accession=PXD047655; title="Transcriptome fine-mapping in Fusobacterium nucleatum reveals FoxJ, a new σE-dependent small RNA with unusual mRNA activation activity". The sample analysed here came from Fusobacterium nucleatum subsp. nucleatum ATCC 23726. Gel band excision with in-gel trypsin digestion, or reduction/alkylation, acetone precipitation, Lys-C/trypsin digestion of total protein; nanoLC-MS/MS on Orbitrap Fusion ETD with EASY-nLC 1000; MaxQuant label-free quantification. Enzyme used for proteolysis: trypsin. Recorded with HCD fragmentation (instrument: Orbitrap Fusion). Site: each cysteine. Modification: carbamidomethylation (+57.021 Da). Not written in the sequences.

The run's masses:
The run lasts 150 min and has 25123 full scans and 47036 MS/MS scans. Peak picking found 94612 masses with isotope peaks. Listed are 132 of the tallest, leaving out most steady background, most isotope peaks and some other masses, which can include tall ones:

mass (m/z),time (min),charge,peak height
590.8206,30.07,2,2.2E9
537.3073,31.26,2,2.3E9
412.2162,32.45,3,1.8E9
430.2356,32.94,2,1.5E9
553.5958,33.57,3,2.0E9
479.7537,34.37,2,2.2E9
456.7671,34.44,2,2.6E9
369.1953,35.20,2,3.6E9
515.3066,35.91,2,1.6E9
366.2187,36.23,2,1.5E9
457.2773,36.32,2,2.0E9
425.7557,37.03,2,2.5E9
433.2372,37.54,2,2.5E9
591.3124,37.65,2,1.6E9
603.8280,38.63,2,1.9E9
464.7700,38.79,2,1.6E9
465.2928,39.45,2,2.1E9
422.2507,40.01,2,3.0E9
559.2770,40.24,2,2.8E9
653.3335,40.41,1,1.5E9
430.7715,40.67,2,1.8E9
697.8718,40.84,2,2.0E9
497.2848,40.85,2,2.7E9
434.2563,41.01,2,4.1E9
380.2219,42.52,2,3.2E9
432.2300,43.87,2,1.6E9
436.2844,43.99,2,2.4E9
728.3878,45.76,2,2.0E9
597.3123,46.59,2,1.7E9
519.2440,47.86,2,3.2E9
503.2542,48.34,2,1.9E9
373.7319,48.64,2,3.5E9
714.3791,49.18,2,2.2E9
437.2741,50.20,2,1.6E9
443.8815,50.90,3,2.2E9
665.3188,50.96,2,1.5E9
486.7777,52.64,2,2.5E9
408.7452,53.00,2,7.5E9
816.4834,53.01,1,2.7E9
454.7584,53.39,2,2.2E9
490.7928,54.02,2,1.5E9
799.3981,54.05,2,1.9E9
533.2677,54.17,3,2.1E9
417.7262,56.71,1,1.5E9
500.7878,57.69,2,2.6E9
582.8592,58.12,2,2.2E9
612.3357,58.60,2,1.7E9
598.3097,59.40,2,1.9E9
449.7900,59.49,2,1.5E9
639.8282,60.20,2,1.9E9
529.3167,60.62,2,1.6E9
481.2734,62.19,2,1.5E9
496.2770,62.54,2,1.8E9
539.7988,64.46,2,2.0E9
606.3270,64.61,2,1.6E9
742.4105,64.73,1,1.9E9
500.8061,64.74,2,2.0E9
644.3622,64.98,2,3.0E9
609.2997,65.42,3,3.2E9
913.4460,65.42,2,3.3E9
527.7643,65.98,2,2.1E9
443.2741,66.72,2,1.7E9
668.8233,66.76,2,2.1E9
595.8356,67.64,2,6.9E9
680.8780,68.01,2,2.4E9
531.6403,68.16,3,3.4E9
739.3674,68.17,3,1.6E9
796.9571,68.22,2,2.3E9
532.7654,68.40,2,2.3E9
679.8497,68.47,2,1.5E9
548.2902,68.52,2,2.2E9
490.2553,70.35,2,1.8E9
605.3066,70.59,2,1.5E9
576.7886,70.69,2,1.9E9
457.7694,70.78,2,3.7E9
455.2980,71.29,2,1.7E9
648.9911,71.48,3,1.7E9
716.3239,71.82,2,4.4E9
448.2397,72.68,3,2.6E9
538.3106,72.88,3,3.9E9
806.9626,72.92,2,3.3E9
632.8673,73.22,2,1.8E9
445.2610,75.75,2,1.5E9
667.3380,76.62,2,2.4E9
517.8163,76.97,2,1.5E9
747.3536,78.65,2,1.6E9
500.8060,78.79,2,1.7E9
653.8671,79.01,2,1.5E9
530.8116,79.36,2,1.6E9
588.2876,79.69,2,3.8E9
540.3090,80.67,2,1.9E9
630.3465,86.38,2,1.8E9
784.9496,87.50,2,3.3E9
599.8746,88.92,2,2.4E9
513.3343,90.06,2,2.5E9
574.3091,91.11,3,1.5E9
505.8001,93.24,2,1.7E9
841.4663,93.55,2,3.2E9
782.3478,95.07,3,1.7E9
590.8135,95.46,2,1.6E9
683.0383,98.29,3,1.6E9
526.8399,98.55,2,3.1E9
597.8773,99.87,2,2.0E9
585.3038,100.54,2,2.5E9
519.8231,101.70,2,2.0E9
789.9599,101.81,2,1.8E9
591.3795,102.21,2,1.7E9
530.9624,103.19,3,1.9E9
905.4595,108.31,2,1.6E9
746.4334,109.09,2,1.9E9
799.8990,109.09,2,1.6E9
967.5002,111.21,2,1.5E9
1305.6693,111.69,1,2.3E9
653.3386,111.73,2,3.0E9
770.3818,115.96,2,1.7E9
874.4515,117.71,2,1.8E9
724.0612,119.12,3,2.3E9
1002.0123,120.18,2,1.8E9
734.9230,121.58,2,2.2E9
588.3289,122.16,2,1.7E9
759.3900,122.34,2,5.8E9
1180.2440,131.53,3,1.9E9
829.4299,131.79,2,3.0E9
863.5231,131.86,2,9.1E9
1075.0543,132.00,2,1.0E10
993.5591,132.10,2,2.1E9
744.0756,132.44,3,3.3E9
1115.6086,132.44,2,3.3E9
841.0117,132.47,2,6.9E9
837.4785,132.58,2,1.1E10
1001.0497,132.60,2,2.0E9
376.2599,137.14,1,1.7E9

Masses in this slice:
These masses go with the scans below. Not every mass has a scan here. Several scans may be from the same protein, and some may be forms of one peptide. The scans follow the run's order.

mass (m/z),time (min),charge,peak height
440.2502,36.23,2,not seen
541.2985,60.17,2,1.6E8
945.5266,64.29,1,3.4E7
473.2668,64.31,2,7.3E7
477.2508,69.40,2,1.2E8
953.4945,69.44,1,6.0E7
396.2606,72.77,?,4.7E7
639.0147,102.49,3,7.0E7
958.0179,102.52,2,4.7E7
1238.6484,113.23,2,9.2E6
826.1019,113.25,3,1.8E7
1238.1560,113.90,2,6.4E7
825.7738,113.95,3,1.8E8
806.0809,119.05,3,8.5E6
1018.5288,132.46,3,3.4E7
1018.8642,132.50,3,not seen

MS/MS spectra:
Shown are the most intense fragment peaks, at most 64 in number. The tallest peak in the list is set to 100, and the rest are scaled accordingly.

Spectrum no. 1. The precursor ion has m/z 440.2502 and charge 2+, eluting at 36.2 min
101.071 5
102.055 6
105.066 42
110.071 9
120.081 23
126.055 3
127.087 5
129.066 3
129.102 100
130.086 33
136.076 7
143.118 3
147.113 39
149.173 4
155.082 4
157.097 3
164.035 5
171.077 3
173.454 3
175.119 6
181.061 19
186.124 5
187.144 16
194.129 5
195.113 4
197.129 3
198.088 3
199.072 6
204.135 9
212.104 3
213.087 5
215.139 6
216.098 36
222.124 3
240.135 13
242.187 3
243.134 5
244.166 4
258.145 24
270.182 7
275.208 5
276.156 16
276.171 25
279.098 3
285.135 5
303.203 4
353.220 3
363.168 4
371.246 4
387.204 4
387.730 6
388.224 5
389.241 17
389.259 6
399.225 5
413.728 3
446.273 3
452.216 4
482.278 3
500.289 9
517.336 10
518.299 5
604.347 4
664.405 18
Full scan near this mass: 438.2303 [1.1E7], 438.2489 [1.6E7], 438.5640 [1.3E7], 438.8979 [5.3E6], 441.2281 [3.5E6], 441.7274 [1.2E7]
Plausible peptides:
* SQFKIEK: almost certain, 98%
From: Transcriptional regulator, MarR family (HMPREF0397_0330, D5RAU5)
Interpreted peaks: 101.07 is immonium Q | 102.06 is immonium E | 120.08 is immonium F | 129.10 is y1-18 | 130.09 is y1-17 | 147.11 is y1 | 198.09 is b2-18 | 199.07 is b2-17 | 216.10 is b2 | 258.15 is y2-18 | 276.16 is y2 | 363.17 is b3 | 387.73 is y6-18^2 | 388.22 is y6-17^2 | 389.24 is y3 | 517.34 is y4 | 518.30 is int(FKIE) | 604.35 is b5 | 664.41 is y5

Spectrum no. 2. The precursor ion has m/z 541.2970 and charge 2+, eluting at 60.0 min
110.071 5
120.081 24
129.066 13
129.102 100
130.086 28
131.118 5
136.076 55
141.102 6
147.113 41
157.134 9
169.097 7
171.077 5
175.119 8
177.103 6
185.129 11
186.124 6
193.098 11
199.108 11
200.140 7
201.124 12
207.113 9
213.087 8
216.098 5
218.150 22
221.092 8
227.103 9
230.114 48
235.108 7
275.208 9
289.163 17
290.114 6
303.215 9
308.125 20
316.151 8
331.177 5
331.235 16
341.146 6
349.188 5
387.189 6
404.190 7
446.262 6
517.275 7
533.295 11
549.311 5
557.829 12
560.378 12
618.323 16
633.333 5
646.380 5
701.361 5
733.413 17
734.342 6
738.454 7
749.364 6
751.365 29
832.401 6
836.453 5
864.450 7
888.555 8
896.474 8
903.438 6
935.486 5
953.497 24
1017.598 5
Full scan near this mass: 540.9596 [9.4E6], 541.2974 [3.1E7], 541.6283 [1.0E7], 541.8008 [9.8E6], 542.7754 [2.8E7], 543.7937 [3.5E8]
Plausible peptides:
* KGYSLSDLAK: almost certain, 99%
From: Hydrolase, alpha/beta domain protein (HMPREF0397_0973, D5RCN8)
Interpreted peaks: 129.10 is y1-18 | 130.09 is y1-17 | 136.08 is immonium Y | 147.11 is y1 | 157.13 is int(LA-28) | 169.10 is b2-17 | 185.13 is int(LA) | 186.12 is b2 | 193.10 is int(GY-28) | 200.14 is y2-18 | 201.12 is y2-17 | 218.15 is y2 | 221.09 is int(GY) | 290.11 is int(GYS-18) | 308.13 is int(GYS) | 316.15 is int(LSD) | 331.18 is b3-18 | 331.24 is y3 | 349.19 is b3 | 387.19 is int(SDLA) | 446.26 is y4 | 533.30 is y5 | 618.32 is b6-18 | 646.38 is y6 | 733.41 is y7 | 734.34 is b7-17 | 751.37 is b7 | 836.45 is a8 | 864.45 is b8 | 896.47 is y8 | 935.49 is b9 | 953.50 is y9
Likely also present: GASGYAPENTLTAIKK, charge 3, m/z 540.96; its peaks: 129.07 is b2 | 216.10 is b3 | 275.21 is y2 | 560.38 is y5 | 888.56 is y8 | 1017.60 is y9

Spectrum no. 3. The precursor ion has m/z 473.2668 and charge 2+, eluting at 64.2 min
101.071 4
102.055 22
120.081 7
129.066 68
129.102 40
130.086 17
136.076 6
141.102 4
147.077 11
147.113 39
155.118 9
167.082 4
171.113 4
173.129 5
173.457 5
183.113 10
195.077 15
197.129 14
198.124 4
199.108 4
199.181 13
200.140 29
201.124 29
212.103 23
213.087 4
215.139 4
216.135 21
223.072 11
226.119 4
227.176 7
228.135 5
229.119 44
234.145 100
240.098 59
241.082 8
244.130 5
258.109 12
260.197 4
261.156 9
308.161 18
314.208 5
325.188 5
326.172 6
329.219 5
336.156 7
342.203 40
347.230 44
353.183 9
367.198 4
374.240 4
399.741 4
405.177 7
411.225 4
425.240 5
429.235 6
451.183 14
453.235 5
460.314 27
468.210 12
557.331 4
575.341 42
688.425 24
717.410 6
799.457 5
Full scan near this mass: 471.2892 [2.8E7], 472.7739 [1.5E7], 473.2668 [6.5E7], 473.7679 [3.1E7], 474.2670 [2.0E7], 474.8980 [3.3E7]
Plausible peptides:
* EQIDLLSK: almost certain, 99%
From: Hydrolase, alpha/beta domain protein (HMPREF0397_0973, D5RCN8)
Interpreted peaks: 101.07 is immonium Q | 102.06 is a1 | 129.10 is y1-18 | 130.09 is y1-17 | 147.11 is y1 | 173.13 is int(LS-28) | 183.11 is int(LS-18) | 199.18 is int(LL-28) | 201.12 is int(LS) | 216.14 is y2-18 | 227.18 is int(LL) | 229.12 is int(ID) | 234.15 is y2 | 240.10 is b2-18 | 241.08 is b2-17 | 258.11 is b2 | 314.21 is int(LLS) | 329.22 is y3-18 | 342.20 is int(IDL) | 347.23 is y3 | 353.18 is b3-18 | 399.74 is y7-18^2 | 429.24 is int(DLLS) | 460.31 is y4 | 468.21 is b4-18 | 557.33 is y5-18 | 575.34 is y5 | 688.43 is y6 | 799.46 is y7-17

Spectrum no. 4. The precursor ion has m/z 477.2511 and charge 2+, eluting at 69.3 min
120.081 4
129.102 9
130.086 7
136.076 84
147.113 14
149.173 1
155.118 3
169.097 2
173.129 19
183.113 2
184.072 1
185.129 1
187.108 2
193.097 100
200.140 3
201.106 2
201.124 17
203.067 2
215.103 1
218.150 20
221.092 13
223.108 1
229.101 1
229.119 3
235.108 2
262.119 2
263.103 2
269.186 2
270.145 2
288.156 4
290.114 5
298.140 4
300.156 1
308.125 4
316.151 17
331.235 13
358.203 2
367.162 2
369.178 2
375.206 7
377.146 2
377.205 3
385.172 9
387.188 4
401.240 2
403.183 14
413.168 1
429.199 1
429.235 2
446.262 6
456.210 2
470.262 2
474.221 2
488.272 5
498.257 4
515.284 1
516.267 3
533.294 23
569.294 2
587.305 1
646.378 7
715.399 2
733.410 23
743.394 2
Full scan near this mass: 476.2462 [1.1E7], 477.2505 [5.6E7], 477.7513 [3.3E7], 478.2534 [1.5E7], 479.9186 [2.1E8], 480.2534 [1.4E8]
Relative to scan 2, the neutral mass is about 128.09 Da lighter. Shared peaks include scan 2's y1, y2, y3, y4, y5, y6 and y7. Shifted by that mass: scan 2's b3 to 221.09 (b2 here).
Plausible peptides:
* GYSLSDLAK: almost certain, 99%
From: Hydrolase, alpha/beta domain protein (HMPREF0397_0973, D5RCN8)
Interpreted peaks: 129.10 is y1-18 | 130.09 is y1-17 | 136.08 is immonium Y | 147.11 is y1 | 185.13 is int(LA) | 193.10 is a2 | 200.14 is y2-18 | 201.12 is y2-17 | 203.07 is int(SD) | 218.15 is y2 | 221.09 is b2 | 229.12 is int(DL) | 270.15 is int(SLS-18) | 288.16 is int(SLS) | 290.11 is b3-18 | 298.14 is int(LSD-18) | 300.16 is int(DLA) | 308.13 is b3 | 316.15 is int(LSD) | 331.24 is y3 | 358.20 is y7-18^2 | 387.19 is int(SDLA) | 403.18 is int(SLSD) | 429.24 is y4-17 | 446.26 is y4 | 515.28 is y5-18 | 516.27 is y5-17 | 533.29 is y5 | 646.38 is y6 | 715.40 is y7-18 | 733.41 is y7

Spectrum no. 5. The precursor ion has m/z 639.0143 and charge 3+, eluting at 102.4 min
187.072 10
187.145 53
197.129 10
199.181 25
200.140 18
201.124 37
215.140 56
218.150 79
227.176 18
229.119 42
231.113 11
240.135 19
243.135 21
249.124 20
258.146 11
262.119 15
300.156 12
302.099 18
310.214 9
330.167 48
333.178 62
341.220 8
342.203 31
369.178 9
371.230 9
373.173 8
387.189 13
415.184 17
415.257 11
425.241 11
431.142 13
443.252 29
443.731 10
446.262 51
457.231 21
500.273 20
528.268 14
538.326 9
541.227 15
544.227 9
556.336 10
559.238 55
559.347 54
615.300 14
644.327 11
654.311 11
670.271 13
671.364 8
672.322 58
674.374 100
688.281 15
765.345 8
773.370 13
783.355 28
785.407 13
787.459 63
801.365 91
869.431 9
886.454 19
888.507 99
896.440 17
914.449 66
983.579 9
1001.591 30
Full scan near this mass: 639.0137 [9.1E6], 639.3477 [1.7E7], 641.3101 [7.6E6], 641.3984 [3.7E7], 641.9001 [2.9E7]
Plausible peptides:
* IEKEDGEILTLDILDAK: almost certain, 99%
From: Transcriptional regulator, MarR family (HMPREF0397_0330, D5RAU5)
Interpreted peaks: 187.07 is int(GE) | 199.18 is int(IL-28) | 200.14 is y2-18 | 201.12 is y2-17 | 215.14 is a2 | 218.15 is y2 | 227.18 is int(IL) | 229.12 is int(LD) | 240.14 is int(EK-18) | 243.14 is b2 | 258.15 is int(EK) | 300.16 is int(GEI) | 302.10 is int(EDG) | 330.17 is int(TLD) | 333.18 is y3 | 342.20 is int(LDI) | 369.18 is int(EKE-18) | 371.23 is b3 | 373.17 is int(KED) | 387.19 is int(EKE) | 415.18 is int(DGEI) | 431.14 is int(EDGE) | 443.25 is int(LTLD) | 446.26 is y4 | 457.23 is int(DILD) | 500.27 is b4 | 559.35 is y5 | 615.30 is b5 | 644.33 is a6 | 654.31 is b6-18 | 672.32 is b6 | 674.37 is y6 | 773.37 is a7 | 783.36 is b7-18 | 787.46 is y7 | 801.37 is b7 | 886.45 is a8 | 888.51 is y8 | 896.44 is b8-18 | 914.45 is b8 | 983.58 is y9-18 | 1001.59 is y9

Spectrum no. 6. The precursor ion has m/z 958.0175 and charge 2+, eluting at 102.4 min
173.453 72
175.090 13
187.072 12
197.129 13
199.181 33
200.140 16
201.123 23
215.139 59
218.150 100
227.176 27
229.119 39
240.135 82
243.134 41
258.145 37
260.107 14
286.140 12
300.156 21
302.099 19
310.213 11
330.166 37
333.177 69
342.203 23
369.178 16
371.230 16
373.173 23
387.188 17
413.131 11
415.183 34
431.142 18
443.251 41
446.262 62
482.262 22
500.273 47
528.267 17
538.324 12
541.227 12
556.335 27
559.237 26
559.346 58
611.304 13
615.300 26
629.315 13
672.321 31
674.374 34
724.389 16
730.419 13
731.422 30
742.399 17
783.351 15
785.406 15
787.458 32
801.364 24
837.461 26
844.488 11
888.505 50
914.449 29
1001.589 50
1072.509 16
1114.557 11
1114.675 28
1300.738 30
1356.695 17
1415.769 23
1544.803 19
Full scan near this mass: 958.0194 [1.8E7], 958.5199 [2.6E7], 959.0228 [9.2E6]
The same neutral mass as scan 5, at another charge and at about the same time. Recurring here: that scan's y2, y3, y4, y5, y6, y7, y8 and y9.
Plausible peptides:
* IEKEDGEILTLDILDAK: almost certain, 99%
From: Transcriptional regulator, MarR family (HMPREF0397_0330, D5RAU5)
Interpreted peaks: 187.07 is int(GE) | 199.18 is int(IL-28) | 200.14 is y2-18 | 201.12 is y2-17 | 215.14 is a2 | 218.15 is y2 | 227.18 is int(IL) | 229.12 is int(LD) | 240.14 is int(EK-18) | 243.13 is b2 | 258.15 is int(EK) | 300.16 is int(GEI) | 302.10 is int(EDG) | 330.17 is int(TLD) | 333.18 is y3 | 342.20 is int(LDI) | 369.18 is int(EKE-18) | 371.23 is b3 | 373.17 is int(KED) | 387.19 is int(EKE) | 415.18 is int(DGEI) | 431.14 is int(EDGE) | 443.25 is int(LTLD) | 446.26 is y4 | 482.26 is b4-18 | 500.27 is b4 | 559.35 is y5 | 615.30 is b5 | 672.32 is b6 | 674.37 is y6 | 783.35 is b7-18 | 787.46 is y7 | 801.36 is b7 | 888.51 is y8 | 914.45 is b8 | 1001.59 is y9 | 1114.68 is y10 | 1300.74 is y12 | 1356.70 is b12 | 1415.77 is y13 | 1544.80 is y14

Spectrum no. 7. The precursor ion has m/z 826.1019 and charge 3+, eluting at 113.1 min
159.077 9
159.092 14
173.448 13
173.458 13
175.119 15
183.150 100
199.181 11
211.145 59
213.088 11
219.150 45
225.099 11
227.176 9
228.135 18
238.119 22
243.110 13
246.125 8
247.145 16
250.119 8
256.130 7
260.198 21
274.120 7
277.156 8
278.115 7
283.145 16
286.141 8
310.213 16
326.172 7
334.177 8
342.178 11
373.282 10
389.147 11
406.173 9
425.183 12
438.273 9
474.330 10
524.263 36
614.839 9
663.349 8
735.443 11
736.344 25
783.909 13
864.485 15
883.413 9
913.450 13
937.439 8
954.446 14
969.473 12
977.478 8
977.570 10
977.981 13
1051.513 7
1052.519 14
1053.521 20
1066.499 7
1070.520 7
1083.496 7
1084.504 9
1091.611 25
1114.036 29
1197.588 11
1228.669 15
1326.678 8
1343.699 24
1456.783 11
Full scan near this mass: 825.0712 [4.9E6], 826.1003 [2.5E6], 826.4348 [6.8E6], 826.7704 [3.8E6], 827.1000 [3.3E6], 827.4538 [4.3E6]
Plausible peptides:
* GTPIVQNYFLN[+0.9840]HNIENFTLLK: almost certain, 98%
From: Transcriptional regulator, MarR family (HMPREF0397_0330, D5RAU5)
Interpreted peaks: 159.08 is b2 | 228.14 is a3 | 238.12 is b3-18 | 256.13 is b3 | 260.20 is y2 | 310.21 is int(PIV) | 342.18 is int(VQN) | 373.28 is y3 | 406.17 is int(QNY) | 425.18 is int(NYF) | 438.27 is int(PIVQ) | 474.33 is y4 | 614.84 is y10^2 | 663.35 is y11-18^2 | 735.44 is y6 | 864.49 is y7 | 977.57 is y8 | 1052.52 is b18^2 | 1091.61 is y9 | 1228.67 is y10 | 1326.68 is y11-17 | 1343.70 is y11 | 1456.78 is y12

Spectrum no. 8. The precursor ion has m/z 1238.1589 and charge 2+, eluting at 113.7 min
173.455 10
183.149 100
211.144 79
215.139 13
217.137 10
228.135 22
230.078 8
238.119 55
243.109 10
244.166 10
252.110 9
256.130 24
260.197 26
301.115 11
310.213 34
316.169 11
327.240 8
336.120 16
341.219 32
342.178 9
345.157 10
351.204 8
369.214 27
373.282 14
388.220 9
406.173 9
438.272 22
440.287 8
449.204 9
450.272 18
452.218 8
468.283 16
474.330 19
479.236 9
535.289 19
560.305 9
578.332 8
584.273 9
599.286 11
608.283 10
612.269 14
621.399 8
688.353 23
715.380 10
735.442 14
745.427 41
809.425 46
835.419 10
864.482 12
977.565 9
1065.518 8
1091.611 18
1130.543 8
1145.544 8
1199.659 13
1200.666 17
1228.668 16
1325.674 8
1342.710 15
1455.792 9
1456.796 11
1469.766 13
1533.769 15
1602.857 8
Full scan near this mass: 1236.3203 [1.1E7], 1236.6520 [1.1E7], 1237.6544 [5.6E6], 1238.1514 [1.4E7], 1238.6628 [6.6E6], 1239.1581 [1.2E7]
Relative to scan 7, the neutral mass is about 0.98 Da lighter. Shared peaks include that scan's y2, y3, y4, y6, y7, y8, y9 and y10. Moved by the same mass: scan 7's y11 to 1342.71, y12 to 1455.79.
Plausible peptides:
* GTPIVQNYFLNHNIENFTLLK: almost certain, 99%
From: Transcriptional regulator, MarR family (HMPREF0397_0330, D5RAU5)
Interpreted peaks: 228.14 is a3 | 238.12 is b3-18 | 256.13 is b3 | 260.20 is y2 | 310.21 is int(PIV) | 341.22 is a4 | 342.18 is int(VQN) | 351.20 is b4-18 | 369.21 is b4 | 373.28 is y3 | 406.17 is int(QNY) | 438.27 is int(PIVQ) | 440.29 is a5 | 450.27 is b5-18 | 468.28 is b5 | 474.33 is y4 | 479.24 is int(LNHN) | 578.33 is b6-18 | 621.40 is y5 | 715.38 is int(PIVQNY) | 735.44 is y6 | 864.48 is y7 | 977.57 is y8 | 1091.61 is y9 | 1228.67 is y10 | 1342.71 is y11 | 1455.79 is y12 | 1456.80 is y12+i | 1602.86 is y13

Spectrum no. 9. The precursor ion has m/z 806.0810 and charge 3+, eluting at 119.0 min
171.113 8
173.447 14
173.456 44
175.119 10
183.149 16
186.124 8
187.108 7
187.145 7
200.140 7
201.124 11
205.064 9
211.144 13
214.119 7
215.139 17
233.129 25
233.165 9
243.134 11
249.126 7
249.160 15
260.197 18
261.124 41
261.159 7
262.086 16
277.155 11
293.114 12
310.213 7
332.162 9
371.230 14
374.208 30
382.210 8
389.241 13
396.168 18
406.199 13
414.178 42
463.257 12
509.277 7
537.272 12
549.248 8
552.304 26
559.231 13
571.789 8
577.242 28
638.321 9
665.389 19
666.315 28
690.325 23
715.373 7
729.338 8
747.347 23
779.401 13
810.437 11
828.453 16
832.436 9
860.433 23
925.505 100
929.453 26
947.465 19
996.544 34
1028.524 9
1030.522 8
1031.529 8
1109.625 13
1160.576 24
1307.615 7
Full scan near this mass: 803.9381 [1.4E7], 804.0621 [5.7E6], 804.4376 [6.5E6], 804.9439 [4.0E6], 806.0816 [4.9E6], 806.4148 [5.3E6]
Plausible peptides:
* EFHYIGLSVGGM[+15.9949]LAPYLYELK: almost certain, 99%
From: Hydrolase, alpha/beta domain protein (HMPREF0397_0973, D5RCN8)
Interpreted peaks: 171.11 is int(IG) | 187.11 is int(SV) | 201.12 is int(LS) | 205.06 is int(GM[+15.9949]) | 214.12 is int(VGG) | 215.14 is int(EL-28) | 233.13 is int(PY-28) | 243.13 is int(EL) | 249.13 is a2 | 249.16 is int(YI-28) | 260.20 is y2 | 261.12 is int(PY) | 262.09 is int(GGM[+15.9949]) | 277.16 is int(YI) | 293.11 is int(YE) | 332.16 is int(M[+15.9949]LA) | 371.23 is y3-18 | 374.21 is int(PYL) | 389.24 is y3 | 396.17 is b3-18 | 406.20 is int(LYE) | 414.18 is b3 | 463.26 is y7^2 | 537.27 is int(PYLY) | 549.25 is a4 | 552.30 is y4 | 559.23 is b4-18 | 571.79 is b11-18^2 | 577.24 is b4 | 665.39 is y5 | 666.32 is int(PYLYE) | 690.33 is b5 | 729.34 is b6-18 | 747.35 is b6 | 779.40 is int(PYLYEL) | 810.44 is y6-18 | 828.45 is y6 | 832.44 is a7 | 860.43 is b7 | 925.51 is y7 | 929.45 is b8-18 | 947.47 is b8 | 996.54 is y8 | 1028.52 is b9-18 | 1109.63 is y9 | 1160.58 is b11 | 1307.62 is b12

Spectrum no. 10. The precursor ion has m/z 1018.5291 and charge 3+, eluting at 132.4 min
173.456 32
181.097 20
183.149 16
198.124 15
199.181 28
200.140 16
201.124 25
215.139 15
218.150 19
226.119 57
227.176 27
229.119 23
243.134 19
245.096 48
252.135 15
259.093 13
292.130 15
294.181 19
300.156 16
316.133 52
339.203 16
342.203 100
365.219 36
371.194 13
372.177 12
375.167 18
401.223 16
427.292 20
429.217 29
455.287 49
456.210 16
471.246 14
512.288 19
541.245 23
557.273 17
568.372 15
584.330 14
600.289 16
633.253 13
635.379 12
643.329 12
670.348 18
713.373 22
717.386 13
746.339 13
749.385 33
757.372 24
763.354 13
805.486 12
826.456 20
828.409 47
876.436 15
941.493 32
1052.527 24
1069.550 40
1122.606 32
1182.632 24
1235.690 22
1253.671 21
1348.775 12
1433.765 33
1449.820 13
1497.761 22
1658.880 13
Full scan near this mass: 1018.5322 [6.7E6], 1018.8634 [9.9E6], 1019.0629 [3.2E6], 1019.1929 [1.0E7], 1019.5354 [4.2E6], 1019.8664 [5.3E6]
Plausible peptides:
* LLDLIEEYQTIPQPM[+15.9949]AIQIANMFFAK: almost certain, 99%
From: Hydrolase, alpha/beta domain protein (HMPREF0397_0973, D5RCN8)
Interpreted peaks: 198.12 is int(PQ-28) | 199.18 is a2 | 200.14 is y2-18 | 201.12 is y2-17 | 215.14 is int(TI) | 218.15 is y2 | 226.12 is int(PQ) | 227.18 is b2 | 229.12 is int(LD) | 243.13 is int(IE) | 245.10 is int(PM[+15.9949]) | 259.09 is int(EE) | 292.13 is int(YQ) | 316.13 is int(PM[+15.9949]A) | 339.20 is int(IPQ) | 342.20 is b3 | 365.22 is y3 | 372.18 is int(IEE) | 427.29 is a4 | 429.22 is int(PM[+15.9949]AI) | 455.29 is b4 | 471.25 is y8^2 | 512.29 is y4 | 541.25 is int(PQPM[+15.9949]A) | 557.27 is int(PM[+15.9949]AIQ) | 568.37 is b5 | 643.33 is y5 | 717.39 is y13-64^2 | 749.39 is y13^2 | 757.37 is y6 | 826.46 is b7 | 828.41 is y7 | 941.49 is y8 | 1052.53 is y9-17 | 1069.55 is y9 | 1182.63 is y10 | 1253.67 is y11 | 1433.77 is y13-64 | 1497.76 is y13 | 1658.88 is y15-64
Likely also present: LSGDTLTLISTEGIELVFK, charge 2, m/z 1018.56; its peaks: 294.18 is y2 | 635.38 is y5 | 805.49 is y7 | 1122.61 is y10 | 1235.69 is y11 | 1348.78 is y12 | 1449.82 is y13

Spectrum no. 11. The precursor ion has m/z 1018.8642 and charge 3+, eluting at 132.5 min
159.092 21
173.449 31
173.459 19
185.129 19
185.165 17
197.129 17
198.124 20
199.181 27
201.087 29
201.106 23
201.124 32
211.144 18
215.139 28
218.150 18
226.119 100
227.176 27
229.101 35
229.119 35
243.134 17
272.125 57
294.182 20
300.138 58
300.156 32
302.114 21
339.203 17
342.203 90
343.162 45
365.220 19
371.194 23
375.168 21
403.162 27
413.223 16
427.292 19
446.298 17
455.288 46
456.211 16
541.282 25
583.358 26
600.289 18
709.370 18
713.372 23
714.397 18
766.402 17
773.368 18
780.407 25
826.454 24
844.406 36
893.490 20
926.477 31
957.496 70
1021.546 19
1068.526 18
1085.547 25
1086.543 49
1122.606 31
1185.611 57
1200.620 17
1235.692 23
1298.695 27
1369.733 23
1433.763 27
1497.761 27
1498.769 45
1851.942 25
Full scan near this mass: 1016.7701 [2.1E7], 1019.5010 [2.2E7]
Plausible peptides:
* LLDLIEEYQTIPQPMAIQIANM[+15.9949]FFAK via the M+1 peak: highly likely, 90%
From: Hydrolase, alpha/beta domain protein (HMPREF0397_0973, D5RCN8)
Interpreted peaks: 199.18 is a2 | 201.12 is y2-17 | 218.15 is y2 | 227.18 is b2 | 300.14 is int(PMA) | 339.20 is int(IPQ) | 342.20 is b3 | 365.22 is y3 | 413.22 is int(PMAI) | 427.29 is a4 | 455.29 is b4 | 541.28 is int(PMAIQ) | 709.37 is y6-64 | 773.37 is y6 | 780.41 is y7-64 | 826.45 is b7 | 844.41 is y7 | 893.49 is y8-64 | 957.50 is y8 | 1021.55 is y9-64 | 1068.53 is y9-17 | 1085.55 is y9 | 1086.54 is y9+i | 1200.62 is b10-18 | 1433.76 is y13-64 | 1497.76 is y13 | 1498.77 is y13+i

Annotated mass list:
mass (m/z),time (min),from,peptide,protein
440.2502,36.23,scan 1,SQFKIEK,"Transcriptional regulator, MarR family (D5RAU5)"
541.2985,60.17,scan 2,KGYSLSDLAK,"Hydrolase, alpha/beta domain protein (D5RCN8)"
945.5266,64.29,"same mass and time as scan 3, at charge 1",EQIDLLSK,"Hydrolase, alpha/beta domain protein (D5RCN8)"
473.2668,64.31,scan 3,EQIDLLSK,"Hydrolase, alpha/beta domain protein (D5RCN8)"
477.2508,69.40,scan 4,GYSLSDLAK,"Hydrolase, alpha/beta domain protein (D5RCN8)"
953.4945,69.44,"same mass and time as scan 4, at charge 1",GYSLSDLAK,"Hydrolase, alpha/beta domain protein (D5RCN8)"
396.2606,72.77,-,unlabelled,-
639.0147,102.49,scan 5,IEKEDGEILTLDILDAK,"Transcriptional regulator, MarR family (D5RAU5)"
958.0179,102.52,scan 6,IEKEDGEILTLDILDAK,"Transcriptional regulator, MarR family (D5RAU5)"
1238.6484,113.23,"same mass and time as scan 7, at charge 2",GTPIVQNYFLN[+0.9840]HNIENFTLLK,"Transcriptional regulator, MarR family (D5RAU5)"
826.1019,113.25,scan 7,GTPIVQNYFLN[+0.9840]HNIENFTLLK,"Transcriptional regulator, MarR family (D5RAU5)"
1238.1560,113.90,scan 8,GTPIVQNYFLNHNIENFTLLK,"Transcriptional regulator, MarR family (D5RAU5)"
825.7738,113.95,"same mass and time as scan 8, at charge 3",GTPIVQNYFLNHNIENFTLLK,"Transcriptional regulator, MarR family (D5RAU5)"
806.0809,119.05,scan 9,EFHYIGLSVGGM[+15.9949]LAPYLYELK,"Hydrolase, alpha/beta domain protein (D5RCN8)"
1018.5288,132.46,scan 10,LLDLIEEYQTIPQPM[+15.9949]AIQIANMFFAK,"Hydrolase, alpha/beta domain protein (D5RCN8)"
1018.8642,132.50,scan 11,LLDLIEEYQTIPQPMAIQIANM[+15.9949]FFAK via the M+1 peak,"Hydrolase, alpha/beta domain protein (D5RCN8)"

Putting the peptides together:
- Scans 1, 5, 6, 7 and 8: 3 peptides of Transcriptional regulator, MarR family (HMPREF0397_0330, D5RAU5). These scans cover residues 169-189 and 197-217 of its 225 residues.
- Scans 2, 3, 4, 9, 10 and 11: 5 peptides of Hydrolase, alpha/beta domain protein (HMPREF0397_0973, D5RCN8). These scans cover residues 29-36, 57-66, 79-99 and 127-152 of its 260 residues.